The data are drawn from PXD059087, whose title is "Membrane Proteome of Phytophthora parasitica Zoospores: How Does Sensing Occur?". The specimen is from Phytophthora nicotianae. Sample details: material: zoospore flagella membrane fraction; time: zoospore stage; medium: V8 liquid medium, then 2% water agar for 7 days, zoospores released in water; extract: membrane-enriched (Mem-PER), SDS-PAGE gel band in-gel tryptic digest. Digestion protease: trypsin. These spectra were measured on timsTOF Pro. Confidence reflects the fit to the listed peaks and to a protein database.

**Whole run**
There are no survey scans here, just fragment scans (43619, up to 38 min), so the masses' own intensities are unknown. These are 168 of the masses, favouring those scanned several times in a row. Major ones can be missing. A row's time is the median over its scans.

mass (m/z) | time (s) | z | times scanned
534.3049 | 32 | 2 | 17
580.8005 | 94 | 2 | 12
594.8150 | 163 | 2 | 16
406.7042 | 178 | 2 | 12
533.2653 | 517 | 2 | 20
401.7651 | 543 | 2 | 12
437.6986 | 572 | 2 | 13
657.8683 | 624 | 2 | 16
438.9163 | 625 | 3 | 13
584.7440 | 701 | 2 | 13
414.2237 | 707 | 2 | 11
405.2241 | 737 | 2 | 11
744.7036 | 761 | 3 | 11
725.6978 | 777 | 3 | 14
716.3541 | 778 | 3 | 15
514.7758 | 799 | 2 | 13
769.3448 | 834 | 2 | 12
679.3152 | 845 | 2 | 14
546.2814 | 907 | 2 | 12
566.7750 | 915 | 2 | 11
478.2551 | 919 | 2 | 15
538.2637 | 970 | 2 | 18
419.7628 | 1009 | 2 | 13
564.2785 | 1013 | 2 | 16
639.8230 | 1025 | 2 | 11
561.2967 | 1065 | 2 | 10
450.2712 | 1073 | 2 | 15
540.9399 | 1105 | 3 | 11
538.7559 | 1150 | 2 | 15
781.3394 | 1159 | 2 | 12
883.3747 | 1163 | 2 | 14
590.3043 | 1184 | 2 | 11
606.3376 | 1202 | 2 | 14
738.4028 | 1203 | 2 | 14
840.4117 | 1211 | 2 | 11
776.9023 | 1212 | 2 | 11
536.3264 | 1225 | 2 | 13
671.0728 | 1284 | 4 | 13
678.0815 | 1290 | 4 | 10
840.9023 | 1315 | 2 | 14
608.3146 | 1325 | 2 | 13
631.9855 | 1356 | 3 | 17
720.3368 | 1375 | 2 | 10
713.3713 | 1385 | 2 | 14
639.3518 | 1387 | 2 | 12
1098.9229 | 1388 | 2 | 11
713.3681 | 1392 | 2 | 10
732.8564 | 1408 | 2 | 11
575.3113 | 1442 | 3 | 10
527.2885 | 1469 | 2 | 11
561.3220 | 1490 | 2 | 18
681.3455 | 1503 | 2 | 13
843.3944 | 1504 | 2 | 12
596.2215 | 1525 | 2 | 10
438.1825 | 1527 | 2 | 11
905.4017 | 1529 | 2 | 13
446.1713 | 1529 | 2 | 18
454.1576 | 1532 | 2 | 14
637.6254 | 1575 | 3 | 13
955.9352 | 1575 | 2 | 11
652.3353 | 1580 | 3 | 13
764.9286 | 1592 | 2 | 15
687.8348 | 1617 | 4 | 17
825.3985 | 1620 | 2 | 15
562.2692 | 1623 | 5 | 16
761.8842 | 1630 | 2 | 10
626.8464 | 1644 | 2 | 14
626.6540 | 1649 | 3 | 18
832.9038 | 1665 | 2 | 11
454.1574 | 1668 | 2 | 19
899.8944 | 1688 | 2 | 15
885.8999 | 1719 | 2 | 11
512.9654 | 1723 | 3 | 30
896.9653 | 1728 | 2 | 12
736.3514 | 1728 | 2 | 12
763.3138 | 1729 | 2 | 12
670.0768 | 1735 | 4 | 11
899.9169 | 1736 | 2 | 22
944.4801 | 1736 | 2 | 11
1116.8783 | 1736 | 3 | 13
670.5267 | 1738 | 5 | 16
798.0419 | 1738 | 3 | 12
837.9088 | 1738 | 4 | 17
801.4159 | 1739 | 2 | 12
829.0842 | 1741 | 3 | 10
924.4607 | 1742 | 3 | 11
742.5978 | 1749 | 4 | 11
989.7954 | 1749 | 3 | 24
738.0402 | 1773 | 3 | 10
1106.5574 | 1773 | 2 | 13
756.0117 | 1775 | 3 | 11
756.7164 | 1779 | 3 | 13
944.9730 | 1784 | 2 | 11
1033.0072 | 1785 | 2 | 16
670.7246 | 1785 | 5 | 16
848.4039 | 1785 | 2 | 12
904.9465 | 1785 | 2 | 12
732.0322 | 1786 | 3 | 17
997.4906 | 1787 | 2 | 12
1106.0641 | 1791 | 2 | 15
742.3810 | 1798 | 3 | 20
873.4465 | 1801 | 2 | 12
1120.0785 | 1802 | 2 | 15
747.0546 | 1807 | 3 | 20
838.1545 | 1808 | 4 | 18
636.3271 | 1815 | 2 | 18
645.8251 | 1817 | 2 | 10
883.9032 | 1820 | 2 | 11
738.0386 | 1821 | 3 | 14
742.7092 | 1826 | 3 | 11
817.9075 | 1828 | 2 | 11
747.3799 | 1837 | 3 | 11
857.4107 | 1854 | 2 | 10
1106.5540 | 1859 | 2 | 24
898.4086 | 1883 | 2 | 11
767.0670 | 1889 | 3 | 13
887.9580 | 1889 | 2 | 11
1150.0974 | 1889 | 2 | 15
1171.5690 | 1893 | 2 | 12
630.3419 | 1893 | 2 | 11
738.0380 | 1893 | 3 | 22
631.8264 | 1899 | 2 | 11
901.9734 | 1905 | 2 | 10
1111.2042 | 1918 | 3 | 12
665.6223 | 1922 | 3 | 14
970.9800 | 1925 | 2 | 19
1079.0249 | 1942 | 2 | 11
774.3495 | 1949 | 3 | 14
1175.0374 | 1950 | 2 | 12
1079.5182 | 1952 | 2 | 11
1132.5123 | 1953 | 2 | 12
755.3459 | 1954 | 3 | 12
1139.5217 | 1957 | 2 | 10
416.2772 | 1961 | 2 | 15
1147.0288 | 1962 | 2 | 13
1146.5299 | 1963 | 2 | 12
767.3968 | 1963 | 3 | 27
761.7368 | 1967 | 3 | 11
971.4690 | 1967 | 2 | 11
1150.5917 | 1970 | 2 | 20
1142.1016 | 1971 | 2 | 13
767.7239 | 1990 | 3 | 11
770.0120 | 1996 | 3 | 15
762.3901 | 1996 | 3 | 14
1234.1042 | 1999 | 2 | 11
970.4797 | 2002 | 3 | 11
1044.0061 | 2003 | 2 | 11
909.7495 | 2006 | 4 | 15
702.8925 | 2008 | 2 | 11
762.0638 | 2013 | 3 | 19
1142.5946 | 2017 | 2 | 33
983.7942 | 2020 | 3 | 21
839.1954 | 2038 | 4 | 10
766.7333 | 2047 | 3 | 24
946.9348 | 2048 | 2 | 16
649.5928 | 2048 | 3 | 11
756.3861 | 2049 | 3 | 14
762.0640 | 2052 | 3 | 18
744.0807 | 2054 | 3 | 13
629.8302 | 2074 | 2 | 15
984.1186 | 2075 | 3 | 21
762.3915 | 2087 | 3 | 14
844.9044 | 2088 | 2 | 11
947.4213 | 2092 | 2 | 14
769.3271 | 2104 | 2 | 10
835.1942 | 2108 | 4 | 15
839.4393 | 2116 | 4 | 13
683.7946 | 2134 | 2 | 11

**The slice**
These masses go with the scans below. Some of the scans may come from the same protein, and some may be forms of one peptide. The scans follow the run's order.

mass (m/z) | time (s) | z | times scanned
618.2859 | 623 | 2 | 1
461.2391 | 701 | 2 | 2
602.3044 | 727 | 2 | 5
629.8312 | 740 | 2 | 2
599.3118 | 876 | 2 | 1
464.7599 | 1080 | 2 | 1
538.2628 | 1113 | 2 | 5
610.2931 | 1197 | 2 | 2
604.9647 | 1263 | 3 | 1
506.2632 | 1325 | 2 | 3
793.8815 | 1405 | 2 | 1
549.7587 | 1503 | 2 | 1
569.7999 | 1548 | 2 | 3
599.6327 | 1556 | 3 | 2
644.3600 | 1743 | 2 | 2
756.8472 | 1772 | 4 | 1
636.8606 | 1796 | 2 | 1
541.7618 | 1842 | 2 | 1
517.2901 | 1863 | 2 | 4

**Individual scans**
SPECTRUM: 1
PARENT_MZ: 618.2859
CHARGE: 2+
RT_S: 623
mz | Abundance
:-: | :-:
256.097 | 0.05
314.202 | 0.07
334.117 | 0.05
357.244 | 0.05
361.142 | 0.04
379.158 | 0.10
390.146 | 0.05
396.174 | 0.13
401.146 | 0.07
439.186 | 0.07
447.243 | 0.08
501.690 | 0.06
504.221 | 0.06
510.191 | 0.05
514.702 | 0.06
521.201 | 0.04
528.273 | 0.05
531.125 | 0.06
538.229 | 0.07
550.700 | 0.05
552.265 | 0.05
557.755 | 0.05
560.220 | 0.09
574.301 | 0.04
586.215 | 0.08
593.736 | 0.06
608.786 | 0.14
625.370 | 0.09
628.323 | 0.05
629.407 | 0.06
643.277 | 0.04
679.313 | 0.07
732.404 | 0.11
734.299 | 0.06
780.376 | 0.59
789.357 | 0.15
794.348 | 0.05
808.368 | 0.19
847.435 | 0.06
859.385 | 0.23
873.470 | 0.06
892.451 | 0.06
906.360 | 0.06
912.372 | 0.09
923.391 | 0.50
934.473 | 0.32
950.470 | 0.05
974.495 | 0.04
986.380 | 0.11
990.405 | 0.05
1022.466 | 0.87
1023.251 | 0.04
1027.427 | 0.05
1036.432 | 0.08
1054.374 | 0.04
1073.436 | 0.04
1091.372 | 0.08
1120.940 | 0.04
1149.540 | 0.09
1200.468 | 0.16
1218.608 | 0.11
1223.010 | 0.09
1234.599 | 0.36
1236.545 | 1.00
Peptide call: NVVDDM[+15.9949]VASNR, 60%; else something unlisted, 40%
Assignments:
- 808.37: y7+
- 923.39: y8+
- 1022.47: y9+
- 789.36: b7+
- 396.17: y7-NH3++
- 859.39: y8-CH4SO+
- 906.36: y8-NH3+
- 552.27: y10-H2O++

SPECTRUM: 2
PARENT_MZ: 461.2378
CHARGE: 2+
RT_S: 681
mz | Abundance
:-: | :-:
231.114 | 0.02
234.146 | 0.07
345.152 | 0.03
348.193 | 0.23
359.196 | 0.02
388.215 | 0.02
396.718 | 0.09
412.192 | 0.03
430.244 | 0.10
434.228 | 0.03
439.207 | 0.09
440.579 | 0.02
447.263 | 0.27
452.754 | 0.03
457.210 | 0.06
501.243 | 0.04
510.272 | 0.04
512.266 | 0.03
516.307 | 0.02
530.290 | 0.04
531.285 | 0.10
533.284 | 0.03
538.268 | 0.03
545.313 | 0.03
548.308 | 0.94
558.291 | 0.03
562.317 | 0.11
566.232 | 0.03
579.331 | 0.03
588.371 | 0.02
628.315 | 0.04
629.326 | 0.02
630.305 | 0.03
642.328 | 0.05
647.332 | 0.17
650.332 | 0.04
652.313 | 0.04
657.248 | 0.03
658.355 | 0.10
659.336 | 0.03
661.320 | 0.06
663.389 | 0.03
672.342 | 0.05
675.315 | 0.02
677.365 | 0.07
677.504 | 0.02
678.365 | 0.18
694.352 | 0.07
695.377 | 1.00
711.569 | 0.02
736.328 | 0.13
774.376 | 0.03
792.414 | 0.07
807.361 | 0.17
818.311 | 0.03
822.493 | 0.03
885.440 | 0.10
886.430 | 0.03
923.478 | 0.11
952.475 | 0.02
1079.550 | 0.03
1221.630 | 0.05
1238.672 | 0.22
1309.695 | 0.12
Peptide call: EPFTVNSK, 98%
Assignments:
- 234.15: y2+
- 348.19: y3+
- 447.26: y4+
- 548.31: y5+
- 695.38: y6+
- 396.72: y7++
- 530.29: y5-H2O+
- 531.29: y5-NH3+
- 677.37: y6-H2O+
- 457.21: b4-H2O+

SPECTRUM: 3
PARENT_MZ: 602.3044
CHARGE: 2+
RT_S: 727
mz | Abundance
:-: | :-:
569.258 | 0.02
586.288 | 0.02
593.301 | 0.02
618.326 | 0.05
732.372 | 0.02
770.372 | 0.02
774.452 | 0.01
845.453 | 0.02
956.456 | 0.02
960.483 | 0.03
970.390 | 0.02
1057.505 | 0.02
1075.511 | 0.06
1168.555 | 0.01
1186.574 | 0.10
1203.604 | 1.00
Peptide call: KDDLNPSWTK, 99%
Assignments:
- 618.33: y5+
- 732.37: y6+
- 845.45: y7+
- 960.48: y8+
- 1075.51: y9+
- 586.29: b5+
- 770.37: b7+
- 956.46: b8+
- 1057.51: b9+
- 569.26: b5-NH3+
- 593.30: parent-H2O++
- 1203.60: parent+

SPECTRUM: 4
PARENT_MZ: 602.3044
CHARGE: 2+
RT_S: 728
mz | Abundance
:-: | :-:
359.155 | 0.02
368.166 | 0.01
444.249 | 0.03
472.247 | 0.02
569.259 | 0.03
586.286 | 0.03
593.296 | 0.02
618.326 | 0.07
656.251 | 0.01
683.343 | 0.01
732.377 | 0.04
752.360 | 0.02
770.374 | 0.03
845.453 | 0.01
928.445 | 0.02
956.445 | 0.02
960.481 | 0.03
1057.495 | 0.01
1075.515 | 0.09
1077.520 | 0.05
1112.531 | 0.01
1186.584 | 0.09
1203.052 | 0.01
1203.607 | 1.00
Same precursor as scan 3 and at about the same time. The peaks in common include scan 3's b7+, b8+, b9+, y5+, y6+, y7+, y8+ and y9+.
Peptide call: KDDLNPSWTK, 99%
Assignments:
- 618.33: y5+
- 732.38: y6+
- 845.45: y7+
- 960.48: y8+
- 1075.52: y9+
- 359.16: b3+
- 472.25: b4+
- 586.29: b5+
- 683.34: b6+
- 770.37: b7+
- 956.45: b8+
- 1057.50: b9+
- 569.26: b5-NH3+
- 752.36: b7-H2O+
- 444.25: a4+
- 593.30: parent-H2O++
- 1203.61: parent+

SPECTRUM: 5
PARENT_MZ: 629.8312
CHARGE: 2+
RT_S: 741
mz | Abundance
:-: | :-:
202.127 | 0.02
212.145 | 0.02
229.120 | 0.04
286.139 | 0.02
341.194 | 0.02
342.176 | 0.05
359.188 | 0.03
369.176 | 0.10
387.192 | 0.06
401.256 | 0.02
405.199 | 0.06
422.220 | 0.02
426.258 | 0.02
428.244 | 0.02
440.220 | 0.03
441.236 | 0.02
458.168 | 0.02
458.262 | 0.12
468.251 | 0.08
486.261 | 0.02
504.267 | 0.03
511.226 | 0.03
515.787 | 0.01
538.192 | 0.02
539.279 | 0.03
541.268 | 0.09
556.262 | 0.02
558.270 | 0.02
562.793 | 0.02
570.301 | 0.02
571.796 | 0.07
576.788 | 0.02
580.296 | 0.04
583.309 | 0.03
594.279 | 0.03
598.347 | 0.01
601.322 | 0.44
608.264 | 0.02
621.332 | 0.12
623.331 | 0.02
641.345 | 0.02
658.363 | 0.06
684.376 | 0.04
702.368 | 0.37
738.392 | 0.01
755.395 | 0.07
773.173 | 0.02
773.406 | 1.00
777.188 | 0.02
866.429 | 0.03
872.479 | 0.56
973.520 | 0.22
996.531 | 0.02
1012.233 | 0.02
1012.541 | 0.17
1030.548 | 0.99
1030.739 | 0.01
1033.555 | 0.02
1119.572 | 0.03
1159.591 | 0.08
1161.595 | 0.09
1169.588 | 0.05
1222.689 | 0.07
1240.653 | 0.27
Peptide call: VEGTVATPVEEK, 99%
Assignments:
- 405.20: y3+
- 504.27: y4+
- 601.32: y5+
- 702.37: y6+
- 773.41: y7+
- 872.48: y8+
- 973.52: y9+
- 1030.55: y10+
- 1159.59: y11+
- 580.30: y11++
- 229.12: b2+
- 286.14: b3+
- 387.19: b4+
- 486.26: b5+
- 755.40: b8+
- 583.31: y5-H2O+
- 1012.54: y10-H2O+
- 369.18: b4-H2O+
- 468.25: b5-H2O+
- 539.28: b6-H2O+
- 458.26: a5+

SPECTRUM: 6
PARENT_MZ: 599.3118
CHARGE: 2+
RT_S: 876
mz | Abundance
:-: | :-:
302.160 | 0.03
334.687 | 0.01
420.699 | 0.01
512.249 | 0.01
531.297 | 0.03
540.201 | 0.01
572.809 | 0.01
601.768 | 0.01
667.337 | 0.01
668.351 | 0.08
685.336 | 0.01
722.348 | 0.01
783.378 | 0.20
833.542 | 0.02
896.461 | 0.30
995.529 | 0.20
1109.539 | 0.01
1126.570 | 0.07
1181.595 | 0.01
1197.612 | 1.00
Peptide call: AMVLDHDLQR, 99%
Assignments:
- 531.30: y4+
- 668.35: y5+
- 783.38: y6+
- 896.46: y7+
- 995.53: y8+
- 1126.57: y9+
- 512.25: b9++
- 1109.54: y9-NH3+
- 1197.61: parent+

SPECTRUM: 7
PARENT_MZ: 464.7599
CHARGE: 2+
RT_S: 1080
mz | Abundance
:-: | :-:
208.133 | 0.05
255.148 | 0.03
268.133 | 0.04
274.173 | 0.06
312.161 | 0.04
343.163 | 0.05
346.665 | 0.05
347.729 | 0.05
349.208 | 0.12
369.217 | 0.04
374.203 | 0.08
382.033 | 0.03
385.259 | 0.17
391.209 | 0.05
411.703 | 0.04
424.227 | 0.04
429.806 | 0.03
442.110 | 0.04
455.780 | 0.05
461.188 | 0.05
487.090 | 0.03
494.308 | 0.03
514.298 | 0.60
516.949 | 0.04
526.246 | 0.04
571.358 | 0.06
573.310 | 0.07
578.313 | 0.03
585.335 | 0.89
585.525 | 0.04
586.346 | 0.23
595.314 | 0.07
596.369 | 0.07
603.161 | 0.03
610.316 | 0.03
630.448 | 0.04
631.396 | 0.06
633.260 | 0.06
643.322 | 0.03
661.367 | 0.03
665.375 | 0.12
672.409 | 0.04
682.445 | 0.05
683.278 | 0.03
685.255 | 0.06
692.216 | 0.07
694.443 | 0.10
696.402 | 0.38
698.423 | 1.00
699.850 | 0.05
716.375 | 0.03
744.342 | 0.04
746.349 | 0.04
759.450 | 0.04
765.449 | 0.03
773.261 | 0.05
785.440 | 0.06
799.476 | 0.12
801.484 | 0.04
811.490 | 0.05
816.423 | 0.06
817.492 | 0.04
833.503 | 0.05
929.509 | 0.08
Peptide call: ETLAEIPR, 99%
Assignments:
- 385.26: y3+
- 514.30: y4+
- 585.34: y5+
- 698.42: y6+
- 799.48: y7+
- 255.15: y2-NH3+
- 526.25: b5-H2O+

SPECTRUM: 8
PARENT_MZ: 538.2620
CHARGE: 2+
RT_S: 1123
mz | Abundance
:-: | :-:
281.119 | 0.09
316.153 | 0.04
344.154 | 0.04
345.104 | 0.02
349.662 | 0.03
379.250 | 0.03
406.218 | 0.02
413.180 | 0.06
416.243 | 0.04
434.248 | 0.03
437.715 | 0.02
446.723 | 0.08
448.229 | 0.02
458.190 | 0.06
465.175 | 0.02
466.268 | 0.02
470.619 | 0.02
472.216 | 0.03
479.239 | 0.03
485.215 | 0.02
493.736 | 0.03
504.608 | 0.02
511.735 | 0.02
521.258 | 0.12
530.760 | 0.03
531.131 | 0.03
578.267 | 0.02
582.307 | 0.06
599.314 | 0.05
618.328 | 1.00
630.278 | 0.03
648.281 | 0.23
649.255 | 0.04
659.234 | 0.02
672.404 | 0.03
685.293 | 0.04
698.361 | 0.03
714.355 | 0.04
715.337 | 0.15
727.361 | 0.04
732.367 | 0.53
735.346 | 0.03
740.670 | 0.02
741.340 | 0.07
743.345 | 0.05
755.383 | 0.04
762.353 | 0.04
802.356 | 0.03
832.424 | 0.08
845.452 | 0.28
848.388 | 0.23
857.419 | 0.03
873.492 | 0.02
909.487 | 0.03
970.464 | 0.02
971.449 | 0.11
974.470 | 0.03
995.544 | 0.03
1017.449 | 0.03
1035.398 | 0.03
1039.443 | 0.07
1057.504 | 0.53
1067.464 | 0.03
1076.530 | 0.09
Compared with scan 3, this peptide measures about 128.08 Da lighter. Shared peaks include that scan's y5+, y6+ and y7+.
Peptide call: DDLNPSWTK, 98%
Assignments:
- 434.25: y3+
- 618.33: y5+
- 732.37: y6+
- 845.45: y7+
- 458.19: b4+
- 714.36: y6-H2O+
- 715.34: y6-NH3+
- 316.15: a3+
- 485.22: int. NPSW

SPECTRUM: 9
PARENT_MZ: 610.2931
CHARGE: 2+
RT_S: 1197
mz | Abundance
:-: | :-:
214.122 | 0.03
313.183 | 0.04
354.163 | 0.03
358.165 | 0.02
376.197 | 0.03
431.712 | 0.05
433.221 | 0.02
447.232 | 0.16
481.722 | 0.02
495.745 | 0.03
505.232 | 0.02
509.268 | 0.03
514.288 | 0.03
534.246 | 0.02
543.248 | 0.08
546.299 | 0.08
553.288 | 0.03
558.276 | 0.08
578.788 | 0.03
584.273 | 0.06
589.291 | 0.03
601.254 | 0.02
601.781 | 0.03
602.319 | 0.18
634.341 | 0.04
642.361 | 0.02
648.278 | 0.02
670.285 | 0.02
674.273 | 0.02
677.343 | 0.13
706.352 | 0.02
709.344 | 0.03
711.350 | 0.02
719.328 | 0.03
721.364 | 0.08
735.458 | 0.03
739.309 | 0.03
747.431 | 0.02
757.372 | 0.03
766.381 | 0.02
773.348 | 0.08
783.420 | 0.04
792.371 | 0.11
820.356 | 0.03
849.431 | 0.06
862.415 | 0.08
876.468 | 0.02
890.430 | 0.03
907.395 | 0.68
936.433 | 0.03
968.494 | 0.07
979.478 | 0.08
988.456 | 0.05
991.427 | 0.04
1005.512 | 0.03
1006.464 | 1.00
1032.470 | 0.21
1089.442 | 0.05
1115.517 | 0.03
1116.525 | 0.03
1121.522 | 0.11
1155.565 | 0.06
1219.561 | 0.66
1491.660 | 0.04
Peptide call: NVVDDMVASNR, 99%
Assignments:
- 376.20: y3+
- 447.23: y4+
- 546.30: y5+
- 677.34: y6+
- 792.37: y7+
- 907.40: y8+
- 1006.46: y9+
- 214.12: b2+
- 313.18: b3+
- 543.25: b5+
- 674.27: b6+
- 773.35: b7+
- 988.46: y9-H2O+
- 601.78: parent-NH3++

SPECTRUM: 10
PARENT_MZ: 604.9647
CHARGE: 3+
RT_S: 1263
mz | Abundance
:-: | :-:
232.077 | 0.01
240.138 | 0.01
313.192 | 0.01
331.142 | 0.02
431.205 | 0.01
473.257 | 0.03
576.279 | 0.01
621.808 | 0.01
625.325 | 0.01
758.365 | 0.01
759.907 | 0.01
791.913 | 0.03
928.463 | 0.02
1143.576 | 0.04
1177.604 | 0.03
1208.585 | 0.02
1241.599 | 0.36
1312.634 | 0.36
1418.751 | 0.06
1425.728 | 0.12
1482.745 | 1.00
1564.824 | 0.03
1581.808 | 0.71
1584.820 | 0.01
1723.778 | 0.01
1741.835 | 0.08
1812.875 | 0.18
Peptide call: AC[+57.0215]VGLAPESHM[+15.9949]LLENR, 90%
Assignments:
- 928.46: y7+
- 1241.60: y10+
- 1312.63: y11+
- 1425.73: y12+
- 1482.75: y13+
- 1581.81: y14+
- 1741.84: y15+
- 232.08: b2+
- 331.14: b3+
- 1177.60: y10-CH4SO+
- 1418.75: y13-CH4SO+
- 1812.88: parent+

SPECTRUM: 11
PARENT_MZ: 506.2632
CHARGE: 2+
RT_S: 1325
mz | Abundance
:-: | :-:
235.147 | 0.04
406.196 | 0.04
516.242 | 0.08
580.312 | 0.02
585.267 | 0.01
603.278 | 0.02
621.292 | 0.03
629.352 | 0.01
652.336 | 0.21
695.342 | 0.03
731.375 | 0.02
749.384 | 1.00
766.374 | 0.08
Peptide call: YVPFVGDSK, 90%
Assignments:
- 406.20: y4+
- 652.34: y6+
- 749.38: y7+
- 731.38: y7-H2O+
- 235.15: a2+
- 516.24: int. PFVGD
- 603.28: int. PFVGDS

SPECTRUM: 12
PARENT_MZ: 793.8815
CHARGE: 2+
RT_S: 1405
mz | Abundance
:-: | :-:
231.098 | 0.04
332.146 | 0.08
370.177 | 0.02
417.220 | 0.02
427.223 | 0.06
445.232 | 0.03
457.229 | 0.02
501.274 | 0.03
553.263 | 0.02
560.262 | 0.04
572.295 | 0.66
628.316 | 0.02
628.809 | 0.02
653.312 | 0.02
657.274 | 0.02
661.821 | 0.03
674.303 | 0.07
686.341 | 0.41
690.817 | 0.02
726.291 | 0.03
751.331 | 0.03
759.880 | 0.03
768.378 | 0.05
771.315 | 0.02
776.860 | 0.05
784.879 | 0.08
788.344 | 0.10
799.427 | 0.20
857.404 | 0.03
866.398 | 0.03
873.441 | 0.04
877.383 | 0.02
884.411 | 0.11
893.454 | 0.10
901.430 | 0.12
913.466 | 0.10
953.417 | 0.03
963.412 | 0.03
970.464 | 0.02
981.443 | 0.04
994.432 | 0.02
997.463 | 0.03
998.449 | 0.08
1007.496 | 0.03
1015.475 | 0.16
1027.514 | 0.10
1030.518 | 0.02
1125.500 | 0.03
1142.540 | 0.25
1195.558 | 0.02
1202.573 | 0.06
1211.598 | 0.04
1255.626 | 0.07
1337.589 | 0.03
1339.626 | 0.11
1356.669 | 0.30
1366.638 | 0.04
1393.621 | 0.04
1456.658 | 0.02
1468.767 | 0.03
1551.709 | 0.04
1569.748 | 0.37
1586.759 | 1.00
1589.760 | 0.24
Peptide call: TETIDNNLNPNWR, 99%
Assignments:
- 572.30: y4+
- 686.34: y5+
- 799.43: y6+
- 913.47: y7+
- 1027.51: y8+
- 1142.54: y9+
- 1255.63: y10+
- 628.32: y10++
- 1356.67: y11+
- 231.10: b2+
- 332.15: b3+
- 445.23: b4+
- 560.26: b5+
- 674.30: b6+
- 788.34: b7+
- 901.43: b8+
- 1015.48: b9+
- 1125.50: y9-NH3+
- 427.22: b4-H2O+
- 657.27: b6-NH3+
- 771.32: b7-NH3+
- 884.41: b8-NH3+
- 997.46: b9-H2O+
- 998.45: b9-NH3+
- 873.44: a8+
- 784.88: parent-H2O++
- 1586.76: parent+

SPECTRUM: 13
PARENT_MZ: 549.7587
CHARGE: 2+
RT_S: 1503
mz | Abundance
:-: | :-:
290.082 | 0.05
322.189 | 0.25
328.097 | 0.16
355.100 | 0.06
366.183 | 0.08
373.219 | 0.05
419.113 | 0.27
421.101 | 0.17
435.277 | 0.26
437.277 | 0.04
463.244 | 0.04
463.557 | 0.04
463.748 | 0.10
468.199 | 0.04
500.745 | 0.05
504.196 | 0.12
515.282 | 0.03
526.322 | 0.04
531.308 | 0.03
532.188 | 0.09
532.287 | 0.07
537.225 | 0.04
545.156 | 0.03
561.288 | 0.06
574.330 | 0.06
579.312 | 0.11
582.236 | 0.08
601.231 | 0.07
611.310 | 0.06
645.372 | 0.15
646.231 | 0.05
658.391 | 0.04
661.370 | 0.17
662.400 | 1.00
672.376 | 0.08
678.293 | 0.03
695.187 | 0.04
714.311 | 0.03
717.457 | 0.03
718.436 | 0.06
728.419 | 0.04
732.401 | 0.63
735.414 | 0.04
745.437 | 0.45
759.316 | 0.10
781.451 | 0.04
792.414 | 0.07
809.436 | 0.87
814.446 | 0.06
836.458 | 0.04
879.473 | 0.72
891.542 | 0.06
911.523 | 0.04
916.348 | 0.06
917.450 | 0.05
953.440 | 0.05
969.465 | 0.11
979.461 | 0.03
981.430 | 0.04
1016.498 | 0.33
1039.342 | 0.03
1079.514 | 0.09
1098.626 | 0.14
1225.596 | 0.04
Peptide call: EC[+57.0215]M[+15.9949]INIFR, 99%
Assignments:
- 322.19: y2+
- 435.28: y3+
- 662.40: y5+
- 809.44: y6+
- 969.47: y7+
- 290.08: b2+
- 531.31: y4-H2O+
- 532.29: y4-NH3+
- 645.37: y5-NH3+
- 745.44: y6-CH4SO+
- 792.41: y6-NH3+
- 532.19: b4-H2O+
- 646.23: b5-H2O+
- 759.32: b6-H2O+
Probable second peptide in the scan: AFFASQLASR [z=2] - b3+ 366.18, y5+ 574.33, y6+ 661.37, y7+ 732.40, y8+ 879.47

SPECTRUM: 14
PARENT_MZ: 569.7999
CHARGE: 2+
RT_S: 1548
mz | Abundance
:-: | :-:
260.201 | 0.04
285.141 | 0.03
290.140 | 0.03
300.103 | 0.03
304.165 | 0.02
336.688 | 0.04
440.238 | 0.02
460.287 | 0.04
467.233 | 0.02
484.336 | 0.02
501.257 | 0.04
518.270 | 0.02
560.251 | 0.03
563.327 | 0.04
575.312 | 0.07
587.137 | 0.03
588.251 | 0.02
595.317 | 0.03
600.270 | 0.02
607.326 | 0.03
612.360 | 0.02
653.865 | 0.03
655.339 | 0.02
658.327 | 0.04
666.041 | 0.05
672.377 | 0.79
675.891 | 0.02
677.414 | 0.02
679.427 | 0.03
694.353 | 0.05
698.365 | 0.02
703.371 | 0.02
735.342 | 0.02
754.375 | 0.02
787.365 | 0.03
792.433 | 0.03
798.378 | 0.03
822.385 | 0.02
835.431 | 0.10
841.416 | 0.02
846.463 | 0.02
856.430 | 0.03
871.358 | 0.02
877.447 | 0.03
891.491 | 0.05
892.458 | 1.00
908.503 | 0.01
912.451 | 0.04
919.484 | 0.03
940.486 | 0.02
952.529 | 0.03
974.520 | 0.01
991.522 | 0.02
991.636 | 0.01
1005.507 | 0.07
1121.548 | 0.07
Peptide call: FVGYPDALTR, 99%
Assignments:
- 460.29: y4+
- 575.31: y5+
- 672.38: y6+
- 336.69: y6++
- 835.43: y7+
- 892.46: y8+
- 991.52: y9+
- 304.17: b3+
- 467.23: b4+
- 655.34: y6-NH3+

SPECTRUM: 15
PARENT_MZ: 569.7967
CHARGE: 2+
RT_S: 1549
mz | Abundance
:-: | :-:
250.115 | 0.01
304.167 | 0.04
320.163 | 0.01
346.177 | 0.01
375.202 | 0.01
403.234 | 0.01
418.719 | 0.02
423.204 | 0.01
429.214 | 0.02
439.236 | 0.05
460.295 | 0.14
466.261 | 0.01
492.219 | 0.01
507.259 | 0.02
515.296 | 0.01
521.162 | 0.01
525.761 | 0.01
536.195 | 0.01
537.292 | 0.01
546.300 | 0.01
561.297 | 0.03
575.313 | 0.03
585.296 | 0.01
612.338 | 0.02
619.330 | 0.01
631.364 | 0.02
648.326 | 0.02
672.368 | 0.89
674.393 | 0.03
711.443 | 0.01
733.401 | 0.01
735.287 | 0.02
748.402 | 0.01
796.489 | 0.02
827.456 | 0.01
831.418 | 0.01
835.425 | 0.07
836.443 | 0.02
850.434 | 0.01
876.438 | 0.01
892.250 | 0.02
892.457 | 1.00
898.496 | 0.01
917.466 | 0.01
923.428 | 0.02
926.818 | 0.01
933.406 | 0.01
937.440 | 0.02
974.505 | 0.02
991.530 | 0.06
The same precursor as scan 14 and at about the same time. Shared peaks include that scan's b3+, y4+, y5+, y6+, y7+, y8+ and y9+.
Peptide call: FVGYPDALTR, 99%
Assignments:
- 460.30: y4+
- 575.31: y5+
- 672.37: y6+
- 835.43: y7+
- 892.46: y8+
- 991.53: y9+
- 304.17: b3+
- 974.51: y9-NH3+
- 320.16: int. VGY

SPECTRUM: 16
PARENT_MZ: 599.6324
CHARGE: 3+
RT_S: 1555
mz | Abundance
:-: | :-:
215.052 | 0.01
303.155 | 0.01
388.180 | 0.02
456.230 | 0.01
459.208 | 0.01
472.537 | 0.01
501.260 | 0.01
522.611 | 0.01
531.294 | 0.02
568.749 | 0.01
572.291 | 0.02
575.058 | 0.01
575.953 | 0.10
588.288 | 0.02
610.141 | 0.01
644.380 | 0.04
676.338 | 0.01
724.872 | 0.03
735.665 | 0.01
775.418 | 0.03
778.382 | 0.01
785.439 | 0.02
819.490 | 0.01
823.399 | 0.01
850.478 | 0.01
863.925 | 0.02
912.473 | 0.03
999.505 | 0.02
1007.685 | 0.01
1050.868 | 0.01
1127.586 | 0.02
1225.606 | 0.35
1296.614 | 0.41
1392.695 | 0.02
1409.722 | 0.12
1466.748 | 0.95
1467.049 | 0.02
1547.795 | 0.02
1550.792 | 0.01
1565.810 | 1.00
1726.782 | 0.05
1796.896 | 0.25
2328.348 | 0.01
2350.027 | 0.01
Relative to scan 10, this peptide measures about 16.00 Da lighter. Shifted by that mass: that scan's y7+ to 912.47, y10+ to 1225.61, y12+ to 1409.72, y13+ to 1466.75, y14+ to 1565.81.
Peptide call: AC[+57.0215]VGLAPESHMLLENR, 99%
Assignments:
- 531.29: y4+
- 644.38: y5+
- 775.42: y6+
- 912.47: y7+
- 999.51: y8+
- 1225.61: y10+
- 1409.72: y12+
- 1466.75: y13+
- 1565.81: y14+
- 522.61: y14+++
- 575.95: y15+++
- 572.29: b6+
- 1392.70: y12-NH3+
- 724.87: y13-H2O++
- 1547.80: y14-H2O+
- 1796.90: parent+

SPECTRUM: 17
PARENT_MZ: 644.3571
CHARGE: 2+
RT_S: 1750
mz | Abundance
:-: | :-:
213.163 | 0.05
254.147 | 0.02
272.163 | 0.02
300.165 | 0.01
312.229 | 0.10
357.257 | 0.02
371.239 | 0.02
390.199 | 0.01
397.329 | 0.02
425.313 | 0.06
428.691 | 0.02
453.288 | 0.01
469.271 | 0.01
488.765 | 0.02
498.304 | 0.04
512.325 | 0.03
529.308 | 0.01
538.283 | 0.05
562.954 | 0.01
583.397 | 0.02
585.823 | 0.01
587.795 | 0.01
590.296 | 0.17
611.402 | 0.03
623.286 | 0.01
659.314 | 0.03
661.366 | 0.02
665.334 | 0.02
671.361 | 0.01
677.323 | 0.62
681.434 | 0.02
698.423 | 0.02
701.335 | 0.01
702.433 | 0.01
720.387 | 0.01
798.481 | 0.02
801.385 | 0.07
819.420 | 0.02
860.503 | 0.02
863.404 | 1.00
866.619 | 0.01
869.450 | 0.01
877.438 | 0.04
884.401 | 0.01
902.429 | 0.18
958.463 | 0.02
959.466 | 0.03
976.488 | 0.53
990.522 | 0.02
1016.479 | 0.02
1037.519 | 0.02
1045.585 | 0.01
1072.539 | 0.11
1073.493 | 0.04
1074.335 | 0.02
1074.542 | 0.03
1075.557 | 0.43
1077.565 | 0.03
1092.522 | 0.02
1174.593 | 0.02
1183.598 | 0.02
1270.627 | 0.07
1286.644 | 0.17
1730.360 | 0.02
Peptide call: VIVLWSANTER, 99%
Assignments:
- 590.30: y5+
- 677.32: y6+
- 863.40: y7+
- 976.49: y8+
- 1075.56: y9+
- 538.28: y9++
- 213.16: b2+
- 312.23: b3+
- 425.31: b4+
- 698.42: b6+
- 659.31: y6-H2O+
- 959.47: y8-NH3+
- 585.82: y10-H2O++
- 512.33: int. IVLW
Probable second peptide in the scan: LTGITTYFADGK [z=2] - b3+ 272.16, y4+ 390.20, y7+ 801.39, y8+ 902.43, y10+ 1072.54

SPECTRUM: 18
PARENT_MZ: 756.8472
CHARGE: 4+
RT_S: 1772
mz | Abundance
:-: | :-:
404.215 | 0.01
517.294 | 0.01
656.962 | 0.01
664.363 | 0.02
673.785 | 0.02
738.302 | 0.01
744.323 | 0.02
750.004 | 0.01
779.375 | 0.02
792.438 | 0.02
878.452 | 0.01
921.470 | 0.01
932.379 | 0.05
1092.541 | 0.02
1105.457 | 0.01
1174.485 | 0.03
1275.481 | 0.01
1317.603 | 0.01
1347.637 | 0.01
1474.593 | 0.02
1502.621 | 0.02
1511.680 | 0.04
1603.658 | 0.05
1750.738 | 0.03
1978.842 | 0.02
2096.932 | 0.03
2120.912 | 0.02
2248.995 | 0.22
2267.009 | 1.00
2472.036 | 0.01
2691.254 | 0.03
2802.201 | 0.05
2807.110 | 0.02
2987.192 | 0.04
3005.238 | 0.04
Peptide call: not identified

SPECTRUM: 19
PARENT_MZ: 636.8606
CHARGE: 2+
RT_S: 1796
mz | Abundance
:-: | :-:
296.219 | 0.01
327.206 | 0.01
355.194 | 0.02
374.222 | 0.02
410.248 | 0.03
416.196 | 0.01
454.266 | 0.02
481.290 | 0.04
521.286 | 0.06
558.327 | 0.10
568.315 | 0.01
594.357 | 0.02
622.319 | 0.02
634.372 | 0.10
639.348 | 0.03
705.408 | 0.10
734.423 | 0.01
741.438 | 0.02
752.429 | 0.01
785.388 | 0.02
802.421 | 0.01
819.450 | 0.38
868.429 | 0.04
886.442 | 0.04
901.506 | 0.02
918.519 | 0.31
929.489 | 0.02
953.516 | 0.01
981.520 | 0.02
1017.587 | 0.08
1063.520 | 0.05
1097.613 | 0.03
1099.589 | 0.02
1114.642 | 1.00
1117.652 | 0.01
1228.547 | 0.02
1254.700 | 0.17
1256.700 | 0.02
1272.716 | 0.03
Peptide call: GTPVVNALFAQR, 99%
Assignments:
- 521.29: y4+
- 634.37: y5+
- 705.41: y6+
- 819.45: y7+
- 918.52: y8+
- 1017.59: y9+
- 1114.64: y10+
- 355.19: b4+
- 454.27: b5+
- 568.32: b6+
- 639.35: b7+
- 752.43: b8+
- 802.42: y7-NH3+
- 1097.61: y10-NH3+
- 622.32: b7-NH3+
- 734.42: b8-H2O+
- 953.52: b10-NH3+
- 327.21: a4+
- 1272.72: parent+

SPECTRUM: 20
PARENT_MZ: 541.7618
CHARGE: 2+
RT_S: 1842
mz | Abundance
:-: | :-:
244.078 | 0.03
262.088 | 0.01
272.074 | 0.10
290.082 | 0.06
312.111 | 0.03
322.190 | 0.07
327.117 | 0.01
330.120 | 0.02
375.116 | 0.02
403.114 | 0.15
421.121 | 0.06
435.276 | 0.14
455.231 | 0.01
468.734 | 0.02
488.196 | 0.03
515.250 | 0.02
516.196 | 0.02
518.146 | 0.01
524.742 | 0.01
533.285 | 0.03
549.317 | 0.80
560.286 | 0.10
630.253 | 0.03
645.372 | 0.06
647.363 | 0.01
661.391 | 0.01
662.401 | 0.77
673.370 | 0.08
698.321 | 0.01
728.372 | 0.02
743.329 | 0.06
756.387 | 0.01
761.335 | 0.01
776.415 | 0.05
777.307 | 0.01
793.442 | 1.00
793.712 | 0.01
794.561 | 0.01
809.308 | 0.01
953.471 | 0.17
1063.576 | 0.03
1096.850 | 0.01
Relative to scan 13, this peptide measures about 15.99 Da lighter. Recurring here: scan 13's b2+, y2+, y3+ and y5+. Moved by the same mass: that scan's y6+ to 793.44, y7+ to 953.47.
Peptide call: EC[+57.0215]MINIFR, 99%
Assignments:
- 322.19: y2+
- 435.28: y3+
- 549.32: y4+
- 662.40: y5+
- 793.44: y6+
- 953.47: y7+
- 290.08: b2+
- 421.12: b3+
- 761.34: b6+
- 645.37: y5-NH3+
- 776.42: y6-NH3+
- 272.07: b2-H2O+
- 403.11: b3-H2O+
- 516.20: b4-H2O+
- 743.33: b6-H2O+
- 262.09: a2+

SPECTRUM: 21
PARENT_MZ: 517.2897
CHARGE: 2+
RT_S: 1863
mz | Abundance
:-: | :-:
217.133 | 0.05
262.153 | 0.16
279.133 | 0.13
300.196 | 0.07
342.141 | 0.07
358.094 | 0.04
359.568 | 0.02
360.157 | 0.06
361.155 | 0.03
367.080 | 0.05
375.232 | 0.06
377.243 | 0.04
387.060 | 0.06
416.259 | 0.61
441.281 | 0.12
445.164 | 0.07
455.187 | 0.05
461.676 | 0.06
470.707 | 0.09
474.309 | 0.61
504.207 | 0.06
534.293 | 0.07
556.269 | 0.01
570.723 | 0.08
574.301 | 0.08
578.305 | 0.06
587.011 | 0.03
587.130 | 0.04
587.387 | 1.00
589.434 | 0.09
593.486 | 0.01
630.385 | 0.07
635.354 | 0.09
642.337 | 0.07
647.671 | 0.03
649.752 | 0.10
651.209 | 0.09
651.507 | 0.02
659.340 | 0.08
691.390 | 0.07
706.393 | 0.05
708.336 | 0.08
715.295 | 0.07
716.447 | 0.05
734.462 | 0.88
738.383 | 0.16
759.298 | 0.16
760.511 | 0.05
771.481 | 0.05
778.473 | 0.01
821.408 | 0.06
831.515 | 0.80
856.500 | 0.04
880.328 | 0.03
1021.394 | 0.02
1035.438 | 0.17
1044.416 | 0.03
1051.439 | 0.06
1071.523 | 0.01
Peptide call: SDPFLVLSR, 99%
Assignments:
- 262.15: y2+
- 375.23: y3+
- 474.31: y4+
- 587.39: y5+
- 734.46: y6+
- 831.52: y7+
- 416.26: y7++
- 659.34: b6+
- 716.45: y6-H2O+
- 300.20: int. VLS
- 360.16: int. DPF

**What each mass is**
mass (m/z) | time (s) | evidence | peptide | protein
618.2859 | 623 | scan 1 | NVVDDM[+15.9949]VASNR (uncertain) | inositol-3-phosphate synthase (A0A0W8DP96), if the peptide is right
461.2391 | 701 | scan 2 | EPFTVNSK | inositol-3-phosphate synthase (A0A0W8DP96)
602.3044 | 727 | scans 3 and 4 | KDDLNPSWTK | C2 domain-containing protein (W2MJ08)
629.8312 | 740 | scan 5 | VEGTVATPVEEK | inositol-3-phosphate synthase (A0A0W8DP96)
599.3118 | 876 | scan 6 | AMVLDHDLQR | inositol-3-phosphate synthase (A0A0W8DP96)
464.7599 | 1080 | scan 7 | ETLAEIPR | C2 domain-containing protein (W2MJ08)
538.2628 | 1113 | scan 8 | DDLNPSWTK | C2 domain-containing protein (W2MJ08)
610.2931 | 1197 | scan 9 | NVVDDMVASNR | inositol-3-phosphate synthase (A0A0W8DP96)
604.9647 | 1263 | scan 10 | AC[+57.0215]VGLAPESHM[+15.9949]LLENR | inositol-3-phosphate synthase (A0A0W8DP96)
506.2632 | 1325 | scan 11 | YVPFVGDSK | inositol-3-phosphate synthase (A0A0W8DP96)
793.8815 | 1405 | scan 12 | TETIDNNLNPNWR | C2 domain-containing protein (W2MJ08)
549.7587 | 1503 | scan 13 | EC[+57.0215]M[+15.9949]INIFR | inositol-3-phosphate synthase (A0A0W8DP96)
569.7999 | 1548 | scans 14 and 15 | FVGYPDALTR | C2 domain-containing protein (W2MJ08)
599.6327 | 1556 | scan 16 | AC[+57.0215]VGLAPESHMLLENR | inositol-3-phosphate synthase (A0A0W8DP96)
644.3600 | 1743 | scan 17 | VIVLWSANTER | inositol-3-phosphate synthase (A0A0W8DP96)
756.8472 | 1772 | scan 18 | unlabelled | -
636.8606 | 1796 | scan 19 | GTPVVNALFAQR | inositol-3-phosphate synthase (A0A0W8DP96)
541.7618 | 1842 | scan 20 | EC[+57.0215]MINIFR | inositol-3-phosphate synthase (A0A0W8DP96)
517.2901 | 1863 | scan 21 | SDPFLVLSR | C2 domain-containing protein (W2MJ08)

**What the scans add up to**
- Scans 2, 5, 6, 9, 10, 11, 13, 16, 17, 19 and 20: 9 peptides of inositol-3-phosphate synthase (AM588_10007523, A0A0W8DP96). These scans cover residues 9-16, 36-47, 154-163, 223-233, 359-369, 386-394 and 473-508 of its 517 residues. Scan 1 may belong here too.
- Scans 3, 4, 7, 8, 12, 14, 15 and 21: 6 peptides of C2 domain-containing protein (L914_16950, W2MJ08). These scans cover residues 60-69, 172-180, 194-206 and 507-524 of its 721 residues.